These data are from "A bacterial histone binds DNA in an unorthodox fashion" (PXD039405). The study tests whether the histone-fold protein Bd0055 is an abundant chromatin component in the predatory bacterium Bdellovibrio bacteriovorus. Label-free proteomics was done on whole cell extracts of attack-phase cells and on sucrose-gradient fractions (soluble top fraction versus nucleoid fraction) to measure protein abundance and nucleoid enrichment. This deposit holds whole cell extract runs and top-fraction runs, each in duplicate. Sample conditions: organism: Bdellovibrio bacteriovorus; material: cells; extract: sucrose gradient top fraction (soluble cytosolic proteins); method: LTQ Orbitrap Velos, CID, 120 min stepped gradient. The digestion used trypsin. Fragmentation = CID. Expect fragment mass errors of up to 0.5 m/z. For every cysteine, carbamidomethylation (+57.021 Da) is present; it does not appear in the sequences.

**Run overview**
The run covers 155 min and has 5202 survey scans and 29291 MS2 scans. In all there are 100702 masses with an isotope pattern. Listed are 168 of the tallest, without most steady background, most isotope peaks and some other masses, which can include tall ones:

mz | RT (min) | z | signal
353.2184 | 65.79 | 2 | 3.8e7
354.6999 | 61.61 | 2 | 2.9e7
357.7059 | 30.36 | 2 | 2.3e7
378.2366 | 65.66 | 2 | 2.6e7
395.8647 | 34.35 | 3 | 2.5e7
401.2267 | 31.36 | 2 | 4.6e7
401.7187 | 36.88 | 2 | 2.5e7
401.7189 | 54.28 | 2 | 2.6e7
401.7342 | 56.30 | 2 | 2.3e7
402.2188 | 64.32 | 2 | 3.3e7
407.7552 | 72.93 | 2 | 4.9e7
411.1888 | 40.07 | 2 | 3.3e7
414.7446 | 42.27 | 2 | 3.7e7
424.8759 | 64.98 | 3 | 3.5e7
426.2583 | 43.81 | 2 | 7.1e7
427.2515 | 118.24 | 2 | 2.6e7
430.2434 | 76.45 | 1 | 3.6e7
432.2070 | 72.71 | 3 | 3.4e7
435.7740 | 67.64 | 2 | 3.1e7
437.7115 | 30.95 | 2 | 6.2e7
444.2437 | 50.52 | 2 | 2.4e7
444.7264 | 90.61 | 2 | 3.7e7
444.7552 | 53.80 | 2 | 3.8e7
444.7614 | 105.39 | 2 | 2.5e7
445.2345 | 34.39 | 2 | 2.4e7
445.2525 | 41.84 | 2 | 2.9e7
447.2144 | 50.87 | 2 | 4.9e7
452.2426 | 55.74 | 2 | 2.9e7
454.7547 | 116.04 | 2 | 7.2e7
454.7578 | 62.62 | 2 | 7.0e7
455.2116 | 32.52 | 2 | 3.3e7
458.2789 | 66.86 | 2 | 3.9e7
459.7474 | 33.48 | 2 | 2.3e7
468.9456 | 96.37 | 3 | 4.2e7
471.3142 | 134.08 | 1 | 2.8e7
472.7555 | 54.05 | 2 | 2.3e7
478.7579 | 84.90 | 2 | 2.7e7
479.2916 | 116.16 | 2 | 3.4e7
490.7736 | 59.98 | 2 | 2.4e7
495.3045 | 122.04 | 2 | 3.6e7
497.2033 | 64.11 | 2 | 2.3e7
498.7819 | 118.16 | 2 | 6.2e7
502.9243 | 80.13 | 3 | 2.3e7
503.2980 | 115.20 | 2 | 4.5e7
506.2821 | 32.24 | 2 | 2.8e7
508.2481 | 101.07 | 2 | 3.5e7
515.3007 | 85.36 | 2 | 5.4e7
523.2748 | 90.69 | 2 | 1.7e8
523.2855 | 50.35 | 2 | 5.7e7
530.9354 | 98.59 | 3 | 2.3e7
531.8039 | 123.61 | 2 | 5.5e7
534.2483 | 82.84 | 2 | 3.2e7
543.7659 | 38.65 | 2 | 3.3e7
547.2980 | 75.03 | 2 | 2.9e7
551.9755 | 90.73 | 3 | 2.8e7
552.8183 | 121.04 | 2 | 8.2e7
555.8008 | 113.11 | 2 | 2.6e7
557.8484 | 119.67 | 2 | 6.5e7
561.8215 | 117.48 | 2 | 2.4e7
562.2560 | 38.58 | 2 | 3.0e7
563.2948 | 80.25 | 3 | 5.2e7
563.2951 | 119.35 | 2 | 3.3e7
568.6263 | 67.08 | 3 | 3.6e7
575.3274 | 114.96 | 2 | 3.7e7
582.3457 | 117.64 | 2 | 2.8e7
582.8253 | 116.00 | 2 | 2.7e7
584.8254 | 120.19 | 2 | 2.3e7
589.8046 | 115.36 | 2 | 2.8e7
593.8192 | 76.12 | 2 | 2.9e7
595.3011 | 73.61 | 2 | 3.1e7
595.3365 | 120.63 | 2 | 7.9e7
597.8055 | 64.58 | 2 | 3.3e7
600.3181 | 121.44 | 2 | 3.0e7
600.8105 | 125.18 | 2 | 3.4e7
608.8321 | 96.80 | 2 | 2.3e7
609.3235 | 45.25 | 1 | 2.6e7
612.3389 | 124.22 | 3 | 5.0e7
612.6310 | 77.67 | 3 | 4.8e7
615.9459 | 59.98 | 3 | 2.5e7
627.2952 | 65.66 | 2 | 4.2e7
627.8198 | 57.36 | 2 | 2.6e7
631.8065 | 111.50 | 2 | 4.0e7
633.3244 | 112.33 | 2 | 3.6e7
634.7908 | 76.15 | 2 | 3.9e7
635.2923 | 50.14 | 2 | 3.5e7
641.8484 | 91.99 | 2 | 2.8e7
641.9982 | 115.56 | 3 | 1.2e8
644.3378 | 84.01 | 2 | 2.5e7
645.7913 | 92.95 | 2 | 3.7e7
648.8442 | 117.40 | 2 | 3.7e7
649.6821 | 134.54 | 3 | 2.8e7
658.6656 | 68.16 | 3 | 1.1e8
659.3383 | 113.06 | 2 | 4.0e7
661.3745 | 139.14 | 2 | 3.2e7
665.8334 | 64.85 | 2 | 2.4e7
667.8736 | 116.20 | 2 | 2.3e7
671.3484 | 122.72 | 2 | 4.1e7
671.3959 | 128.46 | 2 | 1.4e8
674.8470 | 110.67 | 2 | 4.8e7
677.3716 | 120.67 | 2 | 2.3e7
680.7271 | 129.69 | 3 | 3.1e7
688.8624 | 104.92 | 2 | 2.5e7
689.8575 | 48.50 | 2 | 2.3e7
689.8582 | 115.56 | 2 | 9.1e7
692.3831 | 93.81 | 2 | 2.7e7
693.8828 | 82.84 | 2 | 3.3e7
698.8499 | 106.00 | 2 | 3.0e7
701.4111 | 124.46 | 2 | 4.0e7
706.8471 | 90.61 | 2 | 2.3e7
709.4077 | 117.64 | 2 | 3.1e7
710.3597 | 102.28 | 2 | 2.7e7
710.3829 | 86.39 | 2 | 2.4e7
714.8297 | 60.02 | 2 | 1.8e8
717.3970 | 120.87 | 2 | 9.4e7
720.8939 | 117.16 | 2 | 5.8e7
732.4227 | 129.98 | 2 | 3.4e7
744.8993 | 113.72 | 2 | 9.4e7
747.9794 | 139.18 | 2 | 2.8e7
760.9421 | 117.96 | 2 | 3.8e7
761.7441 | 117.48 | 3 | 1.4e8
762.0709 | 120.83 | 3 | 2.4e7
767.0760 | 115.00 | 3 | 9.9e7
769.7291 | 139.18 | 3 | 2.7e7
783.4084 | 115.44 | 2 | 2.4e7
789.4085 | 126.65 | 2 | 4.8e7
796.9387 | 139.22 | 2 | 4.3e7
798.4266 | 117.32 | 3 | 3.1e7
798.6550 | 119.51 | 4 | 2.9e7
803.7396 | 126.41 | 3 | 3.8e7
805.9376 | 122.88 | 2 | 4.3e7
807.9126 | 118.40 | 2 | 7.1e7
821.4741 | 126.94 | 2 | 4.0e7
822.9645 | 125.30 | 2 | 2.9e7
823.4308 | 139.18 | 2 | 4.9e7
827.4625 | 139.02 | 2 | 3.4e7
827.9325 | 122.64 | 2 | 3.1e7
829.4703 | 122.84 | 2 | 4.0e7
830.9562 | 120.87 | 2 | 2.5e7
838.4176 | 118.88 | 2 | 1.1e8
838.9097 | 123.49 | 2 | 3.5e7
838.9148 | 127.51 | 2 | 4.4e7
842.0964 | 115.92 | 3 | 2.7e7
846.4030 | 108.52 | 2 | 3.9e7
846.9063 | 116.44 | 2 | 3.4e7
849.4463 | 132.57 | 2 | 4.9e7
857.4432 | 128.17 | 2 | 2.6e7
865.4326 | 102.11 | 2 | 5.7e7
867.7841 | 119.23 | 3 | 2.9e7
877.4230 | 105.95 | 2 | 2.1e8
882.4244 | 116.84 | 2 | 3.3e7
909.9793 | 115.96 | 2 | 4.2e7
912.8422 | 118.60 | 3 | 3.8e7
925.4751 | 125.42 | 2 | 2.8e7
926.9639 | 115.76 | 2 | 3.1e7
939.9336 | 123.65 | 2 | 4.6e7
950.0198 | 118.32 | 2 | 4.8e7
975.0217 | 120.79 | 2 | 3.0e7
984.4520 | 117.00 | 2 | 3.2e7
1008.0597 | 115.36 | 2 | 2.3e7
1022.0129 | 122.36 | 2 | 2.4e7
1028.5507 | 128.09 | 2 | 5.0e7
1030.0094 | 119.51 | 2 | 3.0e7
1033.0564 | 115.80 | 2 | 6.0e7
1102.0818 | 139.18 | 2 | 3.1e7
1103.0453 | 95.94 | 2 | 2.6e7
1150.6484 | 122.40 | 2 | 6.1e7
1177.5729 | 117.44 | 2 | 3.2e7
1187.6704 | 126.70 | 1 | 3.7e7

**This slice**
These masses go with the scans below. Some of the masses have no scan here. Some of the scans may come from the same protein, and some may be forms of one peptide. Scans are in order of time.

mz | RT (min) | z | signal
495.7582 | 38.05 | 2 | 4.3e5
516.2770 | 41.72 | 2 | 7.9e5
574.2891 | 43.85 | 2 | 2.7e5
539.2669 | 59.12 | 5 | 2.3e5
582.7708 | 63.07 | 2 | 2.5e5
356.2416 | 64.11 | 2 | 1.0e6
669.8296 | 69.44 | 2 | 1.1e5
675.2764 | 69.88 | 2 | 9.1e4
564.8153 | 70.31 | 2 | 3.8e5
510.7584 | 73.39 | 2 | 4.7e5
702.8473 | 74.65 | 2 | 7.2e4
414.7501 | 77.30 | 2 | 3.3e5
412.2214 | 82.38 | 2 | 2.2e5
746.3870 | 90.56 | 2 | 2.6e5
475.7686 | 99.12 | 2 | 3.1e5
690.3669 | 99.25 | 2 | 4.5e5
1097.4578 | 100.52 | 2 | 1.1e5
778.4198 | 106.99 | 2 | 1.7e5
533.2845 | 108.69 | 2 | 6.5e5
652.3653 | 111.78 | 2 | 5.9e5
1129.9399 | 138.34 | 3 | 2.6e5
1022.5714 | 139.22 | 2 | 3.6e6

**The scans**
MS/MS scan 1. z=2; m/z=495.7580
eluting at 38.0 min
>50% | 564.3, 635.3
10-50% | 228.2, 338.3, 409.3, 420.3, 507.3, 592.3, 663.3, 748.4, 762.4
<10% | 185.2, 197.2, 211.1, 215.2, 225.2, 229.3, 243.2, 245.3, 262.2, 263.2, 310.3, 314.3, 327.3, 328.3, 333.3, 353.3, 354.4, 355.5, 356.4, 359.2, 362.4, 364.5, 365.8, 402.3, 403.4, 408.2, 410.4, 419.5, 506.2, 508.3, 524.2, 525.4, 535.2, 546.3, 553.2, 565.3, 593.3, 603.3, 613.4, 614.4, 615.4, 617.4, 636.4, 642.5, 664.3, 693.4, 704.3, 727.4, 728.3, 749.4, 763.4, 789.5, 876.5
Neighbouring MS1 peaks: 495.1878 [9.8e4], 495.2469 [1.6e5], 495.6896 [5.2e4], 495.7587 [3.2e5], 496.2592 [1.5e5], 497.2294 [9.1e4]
ID: EIIAGSSADK, 99%
Fragment ions: [(262.2, "y2"), (420.3, "y4"), (507.3, "y5"), (564.3, "y6"), (635.3, "y7"), (748.4, "y8"), (243.2, "b2"), (356.4, "b3"), (402.3, "y4-H2O"), (546.3, "y6-H2O"), (617.4, "y7-H2O"), (225.2, "b2-H2O"), (338.3, "b3-H2O"), (409.3, "b4-H2O"), (215.2, "a2"), (403.4, "y4-H2O isotope"), (410.4, "b4-H2O isotope"), (508.3, "y5 isotope"), (565.3, "y6 isotope"), (636.4, "y7 isotope"), (749.4, "y8 isotope")]

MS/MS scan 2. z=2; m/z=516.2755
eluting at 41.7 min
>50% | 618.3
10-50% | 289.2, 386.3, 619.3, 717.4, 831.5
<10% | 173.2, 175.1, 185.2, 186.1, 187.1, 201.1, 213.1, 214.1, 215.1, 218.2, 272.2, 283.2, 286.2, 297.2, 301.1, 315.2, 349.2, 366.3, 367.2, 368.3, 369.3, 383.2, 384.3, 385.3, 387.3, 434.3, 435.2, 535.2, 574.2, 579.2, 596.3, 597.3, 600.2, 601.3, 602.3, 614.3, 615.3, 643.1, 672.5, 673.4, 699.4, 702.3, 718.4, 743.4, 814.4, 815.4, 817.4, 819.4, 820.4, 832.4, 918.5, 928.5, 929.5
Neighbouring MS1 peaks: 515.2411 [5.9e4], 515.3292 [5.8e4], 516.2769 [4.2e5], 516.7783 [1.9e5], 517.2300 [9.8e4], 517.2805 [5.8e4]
ID: LSNVTVENR, 99%
Fragment ions: [(289.2, "y2"), (618.3, "y5"), (717.4, "y6"), (831.5, "y7"), (918.5, "y8"), (201.1, "b2"), (315.2, "b3"), (614.3, "b6"), (272.2, "y2-NH3"), (814.4, "y7-NH3"), (297.2, "b3-H2O"), (596.3, "b6-H2O"), (386.3, "a4"), (615.3, "b6 isotope"), (619.3, "y5 isotope"), (718.4, "y6 isotope"), (815.4, "y7-NH3 isotope"), (832.4, "y7 isotope")]

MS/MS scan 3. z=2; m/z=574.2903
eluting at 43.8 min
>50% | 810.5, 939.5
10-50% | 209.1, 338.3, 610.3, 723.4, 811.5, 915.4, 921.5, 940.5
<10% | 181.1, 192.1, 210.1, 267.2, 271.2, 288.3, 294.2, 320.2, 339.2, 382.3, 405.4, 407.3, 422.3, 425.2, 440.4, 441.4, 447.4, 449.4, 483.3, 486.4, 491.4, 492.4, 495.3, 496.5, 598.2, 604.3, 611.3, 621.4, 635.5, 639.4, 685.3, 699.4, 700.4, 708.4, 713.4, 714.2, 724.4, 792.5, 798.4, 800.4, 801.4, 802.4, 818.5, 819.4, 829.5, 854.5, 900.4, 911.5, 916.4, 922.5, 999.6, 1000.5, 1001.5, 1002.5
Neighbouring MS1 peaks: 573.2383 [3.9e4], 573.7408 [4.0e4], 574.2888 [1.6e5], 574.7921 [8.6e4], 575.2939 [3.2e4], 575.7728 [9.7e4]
ID: AHESLTSQFK, 99%
Fragment ions: [(294.2, "y2"), (422.3, "y3"), (610.3, "y5"), (723.4, "y6"), (810.5, "y7"), (939.5, "y8"), (209.1, "b2"), (338.3, "b3"), (425.2, "b4"), (639.4, "b6"), (854.5, "b8"), (1001.5, "b9"), (491.4, "y4-H2O"), (792.5, "y7-H2O"), (921.5, "y8-H2O"), (407.3, "b4-H2O"), (621.4, "b6-H2O"), (708.4, "b7-H2O"), (181.1, "a2"), (320.2, "b3-H2O or b6++"), (611.3, "y5 isotope"), (724.4, "y6 isotope"), (811.5, "y7 isotope"), (940.5, "y8 isotope"), (1002.5, "b9 isotope")]

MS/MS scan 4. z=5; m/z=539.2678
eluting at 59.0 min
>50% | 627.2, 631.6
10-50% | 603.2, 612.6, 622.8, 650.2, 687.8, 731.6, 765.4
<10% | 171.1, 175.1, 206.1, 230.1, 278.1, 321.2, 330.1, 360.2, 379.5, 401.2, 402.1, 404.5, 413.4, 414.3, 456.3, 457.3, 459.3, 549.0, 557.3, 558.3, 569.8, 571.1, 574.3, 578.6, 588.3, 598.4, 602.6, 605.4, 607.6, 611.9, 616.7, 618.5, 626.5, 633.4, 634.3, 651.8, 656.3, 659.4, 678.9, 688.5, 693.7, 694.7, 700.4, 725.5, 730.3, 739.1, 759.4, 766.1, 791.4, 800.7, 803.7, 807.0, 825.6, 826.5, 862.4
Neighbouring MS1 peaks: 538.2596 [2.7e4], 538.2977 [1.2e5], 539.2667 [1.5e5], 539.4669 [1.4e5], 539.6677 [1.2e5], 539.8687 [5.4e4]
ID: not identified

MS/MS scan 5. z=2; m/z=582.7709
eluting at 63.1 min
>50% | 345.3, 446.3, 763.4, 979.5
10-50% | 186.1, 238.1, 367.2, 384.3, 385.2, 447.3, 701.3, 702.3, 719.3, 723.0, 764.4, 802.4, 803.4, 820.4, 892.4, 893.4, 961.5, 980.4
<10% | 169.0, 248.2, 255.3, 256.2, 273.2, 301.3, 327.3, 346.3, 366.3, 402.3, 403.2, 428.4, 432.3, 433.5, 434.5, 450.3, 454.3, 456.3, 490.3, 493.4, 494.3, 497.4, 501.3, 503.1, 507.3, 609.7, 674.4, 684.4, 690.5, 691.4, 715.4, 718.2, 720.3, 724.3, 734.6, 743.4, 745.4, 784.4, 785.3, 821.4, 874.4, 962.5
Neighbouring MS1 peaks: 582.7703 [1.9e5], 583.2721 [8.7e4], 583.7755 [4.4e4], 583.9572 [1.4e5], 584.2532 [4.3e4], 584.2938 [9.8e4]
ID: GQSEWMTPTK, 99%
Fragment ions: [(248.2, "y2"), (345.3, "y3"), (446.3, "y4"), (763.4, "y6"), (892.4, "y7"), (979.5, "y8"), (490.3, "y8++"), (186.1, "b2"), (273.2, "b3"), (402.3, "b4"), (719.3, "b6"), (820.4, "b7"), (428.4, "y4-H2O"), (745.4, "y6-H2O"), (874.4, "y7-H2O"), (961.5, "y8-H2O"), (169.0, "b2-NH3"), (255.3, "b3-H2O"), (384.3, "b4-H2O"), (701.3, "b6-H2O"), (802.4, "b7-H2O"), (447.3, "y4 isotope"), (720.3, "b6 isotope"), (764.4, "y6 isotope"), (821.4, "b7 isotope"), (893.4, "y7 isotope"), (962.5, "y8-H2O isotope"), (980.4, "y8 isotope")]

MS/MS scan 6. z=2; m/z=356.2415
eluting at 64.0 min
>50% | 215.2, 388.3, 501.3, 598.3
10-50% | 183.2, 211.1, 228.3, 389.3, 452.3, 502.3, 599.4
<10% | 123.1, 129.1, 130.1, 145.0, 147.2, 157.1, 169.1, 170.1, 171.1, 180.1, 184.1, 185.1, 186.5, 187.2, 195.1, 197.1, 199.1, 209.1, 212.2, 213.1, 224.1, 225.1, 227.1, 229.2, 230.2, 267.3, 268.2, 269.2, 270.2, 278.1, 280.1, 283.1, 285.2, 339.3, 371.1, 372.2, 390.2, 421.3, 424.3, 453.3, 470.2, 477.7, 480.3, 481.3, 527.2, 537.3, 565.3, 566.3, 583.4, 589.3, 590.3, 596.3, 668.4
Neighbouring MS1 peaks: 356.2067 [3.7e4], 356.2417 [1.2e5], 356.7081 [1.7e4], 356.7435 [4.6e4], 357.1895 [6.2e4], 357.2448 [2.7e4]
ID: LPIGAIK, 95%
Fragment ions: [(147.2, "y1"), (388.3, "y4"), (501.3, "y5"), (598.3, "y6"), (211.1, "b2"), (452.3, "b5"), (565.3, "b6"), (129.1, "y1-H2O"), (183.2, "a2"), (389.3, "y4 isotope"), (453.3, "b5 isotope"), (502.3, "y5 isotope"), (566.3, "b6 isotope"), (599.4, "y6 isotope")]

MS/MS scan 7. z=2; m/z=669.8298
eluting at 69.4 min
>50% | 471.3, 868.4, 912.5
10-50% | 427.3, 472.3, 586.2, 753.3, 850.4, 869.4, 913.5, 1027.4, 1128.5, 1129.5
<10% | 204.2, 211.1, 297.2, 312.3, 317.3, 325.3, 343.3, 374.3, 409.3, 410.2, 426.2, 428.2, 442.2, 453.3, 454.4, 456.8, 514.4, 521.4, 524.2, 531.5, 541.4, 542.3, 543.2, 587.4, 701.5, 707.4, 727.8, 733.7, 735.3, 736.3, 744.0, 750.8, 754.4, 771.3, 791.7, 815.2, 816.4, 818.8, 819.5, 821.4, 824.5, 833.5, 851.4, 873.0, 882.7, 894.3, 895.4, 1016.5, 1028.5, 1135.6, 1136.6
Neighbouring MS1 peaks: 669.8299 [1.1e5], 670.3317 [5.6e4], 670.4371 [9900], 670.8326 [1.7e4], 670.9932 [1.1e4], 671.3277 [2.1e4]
ID: PLTDPNDDPGLGK, 99%
Fragment ions: [(471.3, "y5"), (586.2, "y6"), (912.5, "y9"), (456.8, "y9++"), (1027.4, "y10"), (1128.5, "y11"), (211.1, "b2"), (312.3, "b3"), (427.3, "b4"), (753.3, "b7"), (868.4, "b8"), (1135.6, "b11"), (453.3, "y5-H2O"), (409.3, "b4-H2O"), (735.3, "b7-H2O"), (850.4, "b8-H2O"), (410.2, "b4-H2O isotope"), (428.2, "b4 isotope"), (472.3, "y5 isotope"), (587.4, "y6 isotope"), (754.4, "b7 isotope"), (869.4, "b8 isotope"), (913.5, "y9 isotope"), (1028.5, "y10 isotope"), (1129.5, "y11 isotope"), (1136.6, "b11 isotope")]

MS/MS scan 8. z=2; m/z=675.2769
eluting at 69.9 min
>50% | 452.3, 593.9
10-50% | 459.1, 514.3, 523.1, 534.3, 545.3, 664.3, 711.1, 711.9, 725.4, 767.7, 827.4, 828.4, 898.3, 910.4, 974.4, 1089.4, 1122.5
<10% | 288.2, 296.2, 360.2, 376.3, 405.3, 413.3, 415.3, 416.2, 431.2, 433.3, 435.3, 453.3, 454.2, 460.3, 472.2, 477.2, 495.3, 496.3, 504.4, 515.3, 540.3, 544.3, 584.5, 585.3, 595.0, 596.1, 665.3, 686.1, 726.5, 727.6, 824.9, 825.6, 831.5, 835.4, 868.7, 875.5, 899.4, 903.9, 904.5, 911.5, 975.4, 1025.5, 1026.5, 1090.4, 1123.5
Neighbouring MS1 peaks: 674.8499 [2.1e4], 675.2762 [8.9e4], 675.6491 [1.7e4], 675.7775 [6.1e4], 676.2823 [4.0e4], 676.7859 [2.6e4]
ID: YPDM(ox)YPDNYR, 99%
Fragment ions: [(452.3, "y3"), (664.3, "y5"), (827.4, "y6"), (974.4, "y7"), (1089.4, "y8"), (545.3, "y8++"), (593.9, "y9++"), (376.3, "b3"), (523.1, "b4"), (686.1, "b5"), (898.3, "b7"), (435.3, "y3-NH3"), (453.3, "y3 isotope"), (665.3, "y5 isotope"), (828.4, "y6 isotope"), (899.4, "b7 isotope"), (975.4, "y7 isotope"), (1090.4, "y8 isotope")]

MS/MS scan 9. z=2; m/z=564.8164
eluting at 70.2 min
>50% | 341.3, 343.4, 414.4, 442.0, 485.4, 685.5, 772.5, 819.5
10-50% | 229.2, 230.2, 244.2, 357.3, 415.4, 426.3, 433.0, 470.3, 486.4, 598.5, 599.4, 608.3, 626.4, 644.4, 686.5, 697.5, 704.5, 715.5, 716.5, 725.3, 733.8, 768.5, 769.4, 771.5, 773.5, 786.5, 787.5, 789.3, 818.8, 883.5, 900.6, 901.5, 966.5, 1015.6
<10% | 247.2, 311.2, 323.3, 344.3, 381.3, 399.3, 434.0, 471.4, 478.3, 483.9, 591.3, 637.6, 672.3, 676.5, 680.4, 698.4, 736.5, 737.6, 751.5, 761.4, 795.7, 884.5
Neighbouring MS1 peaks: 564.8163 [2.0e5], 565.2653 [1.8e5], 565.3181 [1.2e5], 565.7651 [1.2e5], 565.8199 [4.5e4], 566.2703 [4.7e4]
ID: LDQSSLAAPVK, 99%
Fragment ions: [(343.4, "y3"), (414.4, "y4"), (485.4, "y5"), (598.5, "y6"), (685.5, "y7"), (772.5, "y8"), (900.6, "y9"), (1015.6, "y10"), (229.2, "b2"), (357.3, "b3"), (644.4, "b6"), (715.5, "b7"), (786.5, "b8"), (883.5, "b9"), (442.0, "y9-H2O++"), (426.3, "b4-H2O"), (626.4, "b6-H2O"), (697.5, "b7-H2O"), (768.5, "b8-H2O"), (415.4, "y4 isotope"), (486.4, "y5 isotope"), (599.4, "y6 isotope"), (686.5, "y7 isotope"), (716.5, "b7 isotope"), (773.5, "y8 isotope"), (787.5, "b8 isotope"), (884.5, "b9 isotope"), (901.5, "y9 isotope")]

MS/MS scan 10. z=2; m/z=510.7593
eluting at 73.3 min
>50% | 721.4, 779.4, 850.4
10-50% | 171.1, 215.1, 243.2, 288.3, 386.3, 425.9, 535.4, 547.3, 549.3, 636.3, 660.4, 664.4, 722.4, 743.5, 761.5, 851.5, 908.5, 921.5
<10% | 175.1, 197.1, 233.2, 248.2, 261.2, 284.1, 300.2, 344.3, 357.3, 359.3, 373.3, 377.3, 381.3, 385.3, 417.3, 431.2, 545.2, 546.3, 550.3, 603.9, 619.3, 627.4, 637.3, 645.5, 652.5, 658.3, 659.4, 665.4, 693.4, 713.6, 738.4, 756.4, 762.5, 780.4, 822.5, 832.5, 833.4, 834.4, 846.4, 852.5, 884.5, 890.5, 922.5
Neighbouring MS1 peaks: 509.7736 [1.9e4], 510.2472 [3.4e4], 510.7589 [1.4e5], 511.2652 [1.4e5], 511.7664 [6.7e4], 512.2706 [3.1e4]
ID: VAEGDFNIR, 99%
Fragment ions: [(175.1, "y1"), (288.3, "y2"), (549.3, "y4"), (664.4, "y5"), (721.4, "y6"), (850.4, "y7"), (425.9, "y7++"), (921.5, "y8"), (171.1, "b2"), (300.2, "b3"), (357.3, "b4"), (619.3, "b6"), (846.4, "b8"), (385.3, "y3-NH3"), (832.5, "y7-H2O"), (550.3, "y4 isotope"), (665.4, "y5 isotope"), (722.4, "y6 isotope"), (851.5, "y7 isotope"), (922.5, "y8 isotope")]

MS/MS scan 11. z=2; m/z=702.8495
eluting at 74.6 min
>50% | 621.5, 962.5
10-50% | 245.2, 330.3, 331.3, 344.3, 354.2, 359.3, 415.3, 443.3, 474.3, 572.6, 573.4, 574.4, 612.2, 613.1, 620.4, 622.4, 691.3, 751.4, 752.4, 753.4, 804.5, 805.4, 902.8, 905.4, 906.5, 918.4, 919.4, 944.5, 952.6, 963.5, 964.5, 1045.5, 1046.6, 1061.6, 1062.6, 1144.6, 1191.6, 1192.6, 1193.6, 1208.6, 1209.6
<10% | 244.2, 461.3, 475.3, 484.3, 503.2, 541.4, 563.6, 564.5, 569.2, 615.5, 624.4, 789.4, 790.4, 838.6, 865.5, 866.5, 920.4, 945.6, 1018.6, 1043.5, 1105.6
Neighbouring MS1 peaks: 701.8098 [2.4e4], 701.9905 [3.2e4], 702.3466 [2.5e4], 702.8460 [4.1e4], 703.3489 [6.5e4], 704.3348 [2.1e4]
ID: VPM(ox)VGTLACESPK, 98%
Fragment ions: [(244.2, "y2"), (620.4, "y5"), (691.3, "y6"), (804.5, "y7"), (905.4, "y8"), (962.5, "y9"), (1061.6, "y10"), (1208.6, "y11"), (344.3, "b3"), (443.3, "b4"), (944.5, "y9-H2O"), (1043.5, "y10-H2O"), (415.3, "a4"), (805.4, "y7 isotope"), (906.5, "y8 isotope"), (963.5, "y9 isotope"), (1062.6, "y10 isotope"), (1209.6, "y11 isotope")]

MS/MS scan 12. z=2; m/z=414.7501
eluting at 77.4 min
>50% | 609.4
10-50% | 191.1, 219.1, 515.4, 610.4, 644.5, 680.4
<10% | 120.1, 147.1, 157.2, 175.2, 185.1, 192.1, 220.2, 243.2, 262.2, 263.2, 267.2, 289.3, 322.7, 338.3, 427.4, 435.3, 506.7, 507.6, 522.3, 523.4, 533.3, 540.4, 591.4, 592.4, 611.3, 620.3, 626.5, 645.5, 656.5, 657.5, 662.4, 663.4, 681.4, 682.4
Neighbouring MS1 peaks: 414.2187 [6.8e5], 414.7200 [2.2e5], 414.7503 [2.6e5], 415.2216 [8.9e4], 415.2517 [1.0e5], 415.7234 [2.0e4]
ID: ALELLNR, 80%; alternatively other, 20%
Fragment ions: [(289.3, "y2"), (515.4, "y4"), (644.5, "y5"), (185.1, "b2"), (427.4, "b4"), (540.4, "b5"), (522.3, "b5-H2O"), (523.4, "b5-H2O isotope"), (645.5, "y5 isotope")]

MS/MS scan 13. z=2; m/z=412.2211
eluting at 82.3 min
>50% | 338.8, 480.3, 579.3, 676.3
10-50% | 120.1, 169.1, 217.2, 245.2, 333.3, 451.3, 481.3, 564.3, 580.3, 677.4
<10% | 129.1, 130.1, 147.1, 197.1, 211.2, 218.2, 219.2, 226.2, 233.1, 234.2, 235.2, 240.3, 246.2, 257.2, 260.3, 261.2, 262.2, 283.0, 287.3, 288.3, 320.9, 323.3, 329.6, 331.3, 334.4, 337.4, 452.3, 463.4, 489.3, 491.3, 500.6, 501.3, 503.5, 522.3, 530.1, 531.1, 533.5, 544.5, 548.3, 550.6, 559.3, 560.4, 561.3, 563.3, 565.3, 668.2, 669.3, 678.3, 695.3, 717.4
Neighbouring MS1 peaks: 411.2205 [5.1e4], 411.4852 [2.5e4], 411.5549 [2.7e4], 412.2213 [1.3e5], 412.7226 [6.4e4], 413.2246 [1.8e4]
ID: FPVFGEK, 98%
Fragment ions: [(147.1, "y1"), (333.3, "y3"), (480.3, "y4"), (579.3, "y5"), (676.3, "y6"), (338.8, "y6++"), (245.2, "b2"), (491.3, "b4"), (548.3, "b5"), (129.1, "y1-H2O"), (217.2, "a2"), (481.3, "y4 isotope"), (580.3, "y5 isotope")]

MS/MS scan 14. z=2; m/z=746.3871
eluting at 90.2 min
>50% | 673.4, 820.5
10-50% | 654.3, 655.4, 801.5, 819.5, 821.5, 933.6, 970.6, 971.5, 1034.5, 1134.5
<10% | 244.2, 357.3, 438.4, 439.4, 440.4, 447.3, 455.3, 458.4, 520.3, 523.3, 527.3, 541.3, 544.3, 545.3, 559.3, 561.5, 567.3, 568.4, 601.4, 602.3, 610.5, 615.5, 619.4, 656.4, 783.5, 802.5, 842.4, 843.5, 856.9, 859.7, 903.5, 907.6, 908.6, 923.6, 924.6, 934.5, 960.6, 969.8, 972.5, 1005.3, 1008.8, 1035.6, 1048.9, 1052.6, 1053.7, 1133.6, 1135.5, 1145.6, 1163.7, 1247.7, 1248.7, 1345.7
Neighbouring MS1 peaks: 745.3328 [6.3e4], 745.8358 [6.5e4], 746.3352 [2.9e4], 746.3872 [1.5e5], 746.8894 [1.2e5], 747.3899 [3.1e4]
ID: TVQETLFPETQAK, 99%
Fragment ions: [(447.3, "y4"), (673.4, "y6"), (820.5, "y7"), (933.6, "y8"), (1034.5, "y9"), (1163.7, "y10"), (458.4, "b4"), (819.5, "b7"), (1345.7, "b12"), (1145.6, "y10-H2O"), (440.4, "b4-H2O"), (541.3, "b5-H2O"), (654.3, "b6-H2O"), (801.5, "b7-H2O"), (821.5, "y7 isotope"), (934.5, "y8 isotope"), (1035.6, "y9 isotope")]

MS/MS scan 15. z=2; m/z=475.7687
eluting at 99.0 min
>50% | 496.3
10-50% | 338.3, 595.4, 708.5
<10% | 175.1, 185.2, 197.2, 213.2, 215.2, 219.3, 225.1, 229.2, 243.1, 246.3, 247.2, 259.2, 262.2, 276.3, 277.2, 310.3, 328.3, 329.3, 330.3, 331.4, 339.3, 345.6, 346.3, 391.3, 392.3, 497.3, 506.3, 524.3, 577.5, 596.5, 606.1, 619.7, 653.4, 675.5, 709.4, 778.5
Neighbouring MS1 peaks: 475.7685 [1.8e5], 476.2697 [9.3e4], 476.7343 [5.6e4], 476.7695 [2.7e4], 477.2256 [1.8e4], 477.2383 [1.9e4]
ID: ELLVSFSR, 98%
Fragment ions: [(262.2, "y2"), (496.3, "y4"), (595.4, "y5"), (708.5, "y6"), (243.1, "b2"), (338.3, "b3-H2O"), (524.3, "b5-H2O"), (215.2, "a2"), (328.3, "a3"), (497.3, "y4 isotope"), (596.5, "y5 isotope"), (709.4, "y6 isotope")]

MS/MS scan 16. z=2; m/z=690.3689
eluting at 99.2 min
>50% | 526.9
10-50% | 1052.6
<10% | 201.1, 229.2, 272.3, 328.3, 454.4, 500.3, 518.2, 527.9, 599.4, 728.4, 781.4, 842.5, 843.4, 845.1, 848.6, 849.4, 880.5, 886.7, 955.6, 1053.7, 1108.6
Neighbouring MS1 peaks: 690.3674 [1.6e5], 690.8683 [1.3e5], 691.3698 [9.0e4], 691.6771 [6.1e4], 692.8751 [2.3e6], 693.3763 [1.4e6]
ID: DLVPLNEVNNPR, 99%
Fragment ions: [(272.3, "y2"), (500.3, "y4"), (599.4, "y5"), (728.4, "y6"), (842.5, "y7"), (955.6, "y8"), (1052.6, "y9"), (526.9, "y9++"), (229.2, "b2"), (328.3, "b3"), (781.4, "b7"), (880.5, "b8"), (1108.6, "b10"), (843.4, "y7 isotope"), (1053.7, "y9 isotope")]

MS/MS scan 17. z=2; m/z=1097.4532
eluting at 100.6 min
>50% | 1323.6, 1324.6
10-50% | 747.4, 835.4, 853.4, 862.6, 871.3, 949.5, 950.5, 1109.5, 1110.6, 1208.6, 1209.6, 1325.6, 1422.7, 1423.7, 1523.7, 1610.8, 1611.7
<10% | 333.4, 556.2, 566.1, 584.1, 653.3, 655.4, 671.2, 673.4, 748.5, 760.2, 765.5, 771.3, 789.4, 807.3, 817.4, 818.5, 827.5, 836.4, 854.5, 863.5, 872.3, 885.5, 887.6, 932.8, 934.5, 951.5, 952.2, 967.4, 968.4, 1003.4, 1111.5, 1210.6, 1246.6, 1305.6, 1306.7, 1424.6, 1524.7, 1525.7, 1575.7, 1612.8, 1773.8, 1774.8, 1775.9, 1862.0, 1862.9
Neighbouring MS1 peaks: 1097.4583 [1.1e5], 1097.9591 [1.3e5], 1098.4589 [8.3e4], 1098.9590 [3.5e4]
ID: GM(ox)TDYSTVDVCSDNSNVWK, 99%
Fragment ions: [(333.4, "y2"), (747.4, "y6"), (862.6, "y7"), (949.5, "y8"), (1109.5, "y9"), (1208.6, "y10"), (1323.6, "y11"), (1422.7, "y12"), (1523.7, "y13"), (1610.8, "y14"), (1773.8, "y15"), (887.6, "y15++"), (671.2, "b6"), (871.3, "b8"), (1305.6, "y11-H2O"), (1306.7, "y11-NH3"), (566.1, "b5-H2O"), (653.3, "b6-H2O"), (853.4, "b8-H2O"), (968.4, "b9-H2O"), (556.2, "a5"), (748.5, "y6 isotope"), (854.5, "b8-H2O isotope"), (863.5, "y7 isotope"), (872.3, "b8 isotope"), (950.5, "y8 isotope"), (1110.6, "y9 isotope"), (1209.6, "y10 isotope"), (1324.6, "y11 isotope"), (1423.7, "y12 isotope"), (1524.7, "y13 isotope"), (1611.7, "y14 isotope"), (1774.8, "y15 isotope")]

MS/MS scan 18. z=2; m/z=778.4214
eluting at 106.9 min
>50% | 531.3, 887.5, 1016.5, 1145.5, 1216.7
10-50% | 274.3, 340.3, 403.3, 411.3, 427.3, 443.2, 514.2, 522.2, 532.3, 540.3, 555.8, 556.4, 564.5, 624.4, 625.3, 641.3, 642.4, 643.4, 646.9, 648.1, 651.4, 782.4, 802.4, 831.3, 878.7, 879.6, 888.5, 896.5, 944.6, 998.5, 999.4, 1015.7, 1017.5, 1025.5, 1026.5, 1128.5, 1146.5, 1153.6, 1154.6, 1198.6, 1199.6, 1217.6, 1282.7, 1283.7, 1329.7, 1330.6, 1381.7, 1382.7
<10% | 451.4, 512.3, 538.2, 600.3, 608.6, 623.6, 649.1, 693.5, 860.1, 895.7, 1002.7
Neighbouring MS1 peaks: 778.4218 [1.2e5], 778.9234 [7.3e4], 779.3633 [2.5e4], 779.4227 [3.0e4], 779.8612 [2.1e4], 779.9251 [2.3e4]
ID: ILIAEELNEQEVR, 99%
Fragment ions: [(274.3, "y2"), (403.3, "y3"), (531.3, "y4"), (887.5, "y7"), (1016.5, "y8"), (1145.5, "y9"), (1216.7, "y10"), (1329.7, "y11"), (340.3, "b3"), (411.3, "b4"), (540.3, "b5"), (782.4, "b7"), (896.5, "b8"), (1025.5, "b9"), (1153.6, "b10"), (1282.7, "b11"), (1381.7, "b12"), (514.2, "y4-NH3"), (998.5, "y8-H2O"), (1128.5, "y9-NH3"), (1198.6, "y10-H2O"), (1199.6, "y10-NH3"), (522.2, "b5-H2O"), (651.4, "b6-H2O"), (879.6, "b8-NH3"), (512.3, "a5"), (532.3, "y4 isotope"), (888.5, "y7 isotope"), (1017.5, "y8 isotope"), (1026.5, "b9 isotope"), (1146.5, "y9 isotope"), (1154.6, "b10 isotope"), (1217.6, "y10 isotope"), (1283.7, "b11 isotope"), (1330.6, "y11 isotope"), (1382.7, "b12 isotope")]

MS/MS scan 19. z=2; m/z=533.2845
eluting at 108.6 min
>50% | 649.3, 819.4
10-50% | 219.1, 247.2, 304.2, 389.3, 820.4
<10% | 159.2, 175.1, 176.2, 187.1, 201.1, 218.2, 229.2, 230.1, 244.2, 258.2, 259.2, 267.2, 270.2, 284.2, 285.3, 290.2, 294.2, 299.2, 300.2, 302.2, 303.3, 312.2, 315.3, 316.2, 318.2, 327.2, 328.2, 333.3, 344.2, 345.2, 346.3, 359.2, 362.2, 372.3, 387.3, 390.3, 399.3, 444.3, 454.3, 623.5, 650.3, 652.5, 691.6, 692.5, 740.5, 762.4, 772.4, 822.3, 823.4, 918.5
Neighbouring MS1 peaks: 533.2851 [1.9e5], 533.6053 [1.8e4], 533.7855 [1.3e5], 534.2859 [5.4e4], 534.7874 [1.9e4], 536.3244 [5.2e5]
ID: FVGLPEEFK, 99%
Fragment ions: [(294.2, "y2"), (649.3, "y5"), (762.4, "y6"), (819.4, "y7"), (918.5, "y8"), (247.2, "b2"), (304.2, "b3"), (316.2, "y5-H2O++"), (219.1, "a2"), (389.3, "a4"), (650.3, "y5 isotope"), (820.4, "y7 isotope")]

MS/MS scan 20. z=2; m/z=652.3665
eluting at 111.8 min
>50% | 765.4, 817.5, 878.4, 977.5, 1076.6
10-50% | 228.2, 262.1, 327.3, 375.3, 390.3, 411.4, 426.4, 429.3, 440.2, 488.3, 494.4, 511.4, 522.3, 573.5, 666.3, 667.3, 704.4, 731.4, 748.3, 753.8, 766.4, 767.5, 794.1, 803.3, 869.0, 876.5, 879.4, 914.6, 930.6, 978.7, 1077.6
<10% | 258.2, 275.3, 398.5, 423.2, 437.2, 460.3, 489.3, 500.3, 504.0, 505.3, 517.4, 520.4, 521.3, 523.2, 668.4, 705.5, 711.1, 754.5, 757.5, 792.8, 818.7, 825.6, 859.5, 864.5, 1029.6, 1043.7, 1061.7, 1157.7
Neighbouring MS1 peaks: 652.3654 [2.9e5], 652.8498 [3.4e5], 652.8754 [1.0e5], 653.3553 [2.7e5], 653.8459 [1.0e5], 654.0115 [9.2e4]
ID: VQVVLVEFDQK, 99%
Fragment ions: [(275.3, "y2"), (390.3, "y3"), (666.3, "y5"), (765.4, "y6"), (878.4, "y7"), (977.5, "y8"), (1076.6, "y9"), (228.2, "b2"), (327.3, "b3"), (426.4, "b4"), (767.5, "b7"), (914.6, "b8"), (1029.6, "b9"), (1157.7, "b10"), (258.2, "y2-NH3"), (520.4, "y4-NH3"), (511.4, "a5"), (667.3, "y5 isotope"), (766.4, "y6 isotope"), (879.4, "y7 isotope"), (978.7, "y8 isotope"), (1077.6, "y9 isotope")]

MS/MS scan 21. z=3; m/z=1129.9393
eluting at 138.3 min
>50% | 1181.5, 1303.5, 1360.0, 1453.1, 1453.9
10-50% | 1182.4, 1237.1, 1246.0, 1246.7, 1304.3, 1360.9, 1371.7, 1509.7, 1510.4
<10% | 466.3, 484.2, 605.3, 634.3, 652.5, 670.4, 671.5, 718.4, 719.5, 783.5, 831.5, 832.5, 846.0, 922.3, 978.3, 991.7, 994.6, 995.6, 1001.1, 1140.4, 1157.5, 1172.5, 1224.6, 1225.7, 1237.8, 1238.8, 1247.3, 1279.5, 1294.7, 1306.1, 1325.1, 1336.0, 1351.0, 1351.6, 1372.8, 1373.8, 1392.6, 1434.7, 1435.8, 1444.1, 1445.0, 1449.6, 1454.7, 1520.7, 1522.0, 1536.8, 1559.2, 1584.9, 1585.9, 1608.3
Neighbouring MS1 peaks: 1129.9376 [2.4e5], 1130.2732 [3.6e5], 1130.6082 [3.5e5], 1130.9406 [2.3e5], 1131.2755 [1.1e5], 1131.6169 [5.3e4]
ID: not identified

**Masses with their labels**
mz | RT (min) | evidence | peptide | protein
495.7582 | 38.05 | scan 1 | EIIAGSSADK | Uncharacterized protein (Q6MLQ9)
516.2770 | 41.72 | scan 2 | LSNVTVENR | rsmG3
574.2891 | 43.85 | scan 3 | AHESLTSQFK | rluD
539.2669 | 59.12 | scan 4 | no label | -
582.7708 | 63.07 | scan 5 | GQSEWMTPTK | PilZ domain-containing protein (Q6MLL2)
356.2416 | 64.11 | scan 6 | LPIGAIK | rsmG3
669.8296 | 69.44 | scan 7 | PLTDPNDDPGLGK | rluD
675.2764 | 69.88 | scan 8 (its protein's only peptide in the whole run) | YPDM(ox)YPDNYR | panC (rests on one peptide)
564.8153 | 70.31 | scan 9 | LDQSSLAAPVK | Uncharacterized protein (Q6MLQ9)
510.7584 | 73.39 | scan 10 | VAEGDFNIR | rsbU
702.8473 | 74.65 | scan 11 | VPM(ox)VGTLACESPK | PilZ domain-containing protein (Q6MLL2)
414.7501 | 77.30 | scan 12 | ALELLNR (uncertain) | rsbU, if the peptide is right
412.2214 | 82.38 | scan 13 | FPVFGEK | Uncharacterized protein (Q6MLQ9)
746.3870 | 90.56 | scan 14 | TVQETLFPETQAK | rsbU
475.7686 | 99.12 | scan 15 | ELLVSFSR | rsbU
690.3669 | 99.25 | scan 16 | DLVPLNEVNNPR | rsbU
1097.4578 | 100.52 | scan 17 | GM(ox)TDYSTVDVCSDNSNVWK | PilZ domain-containing protein (Q6MLL2)
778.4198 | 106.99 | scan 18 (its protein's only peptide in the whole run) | ILIAEELNEQEVR | histidine kinase (Q6MQ63) (rests on one peptide)
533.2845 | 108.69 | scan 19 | FVGLPEEFK | PilZ domain-containing protein (Q6MLL2)
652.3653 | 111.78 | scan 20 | VQVVLVEFDQK | rsmG3
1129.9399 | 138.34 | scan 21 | no label | -
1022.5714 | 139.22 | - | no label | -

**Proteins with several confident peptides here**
- Scans 1, 9 and 13: 3 peptides of Uncharacterized protein (Bd1948, Q6MLQ9). These scans cover residues 100-120 and 366-372 of its 434 residues.
- Scans 2, 6 and 20: 3 peptides of Ribosomal RNA small subunit methyltransferase G 3 (rsmG3, Q6MGL7). These scans cover residues 102-112, 126-134 and 205-211 of its 221 residues.
- Scans 3 and 7: 2 peptides of Pseudouridine synthase (rluD, Q6MGX8). These scans cover residues 142-151 and 198-210 of its 319 residues.
- Scans 5, 11, 17 and 19: 4 peptides of PilZ domain-containing protein (Bd1996, Q6MLL2). These scans cover residues 39-48, 93-111, 133-145 and 206-214 of its 227 residues.
- Scans 10, 14, 15 and 16: 4 peptides of Sigma factor sigB regulation protein rsbU (rsbU, Q6MKI6). These scans cover residues 246-253, 317-325, 370-382 and 507-518 of its 612 residues. Scan 12 may belong here too.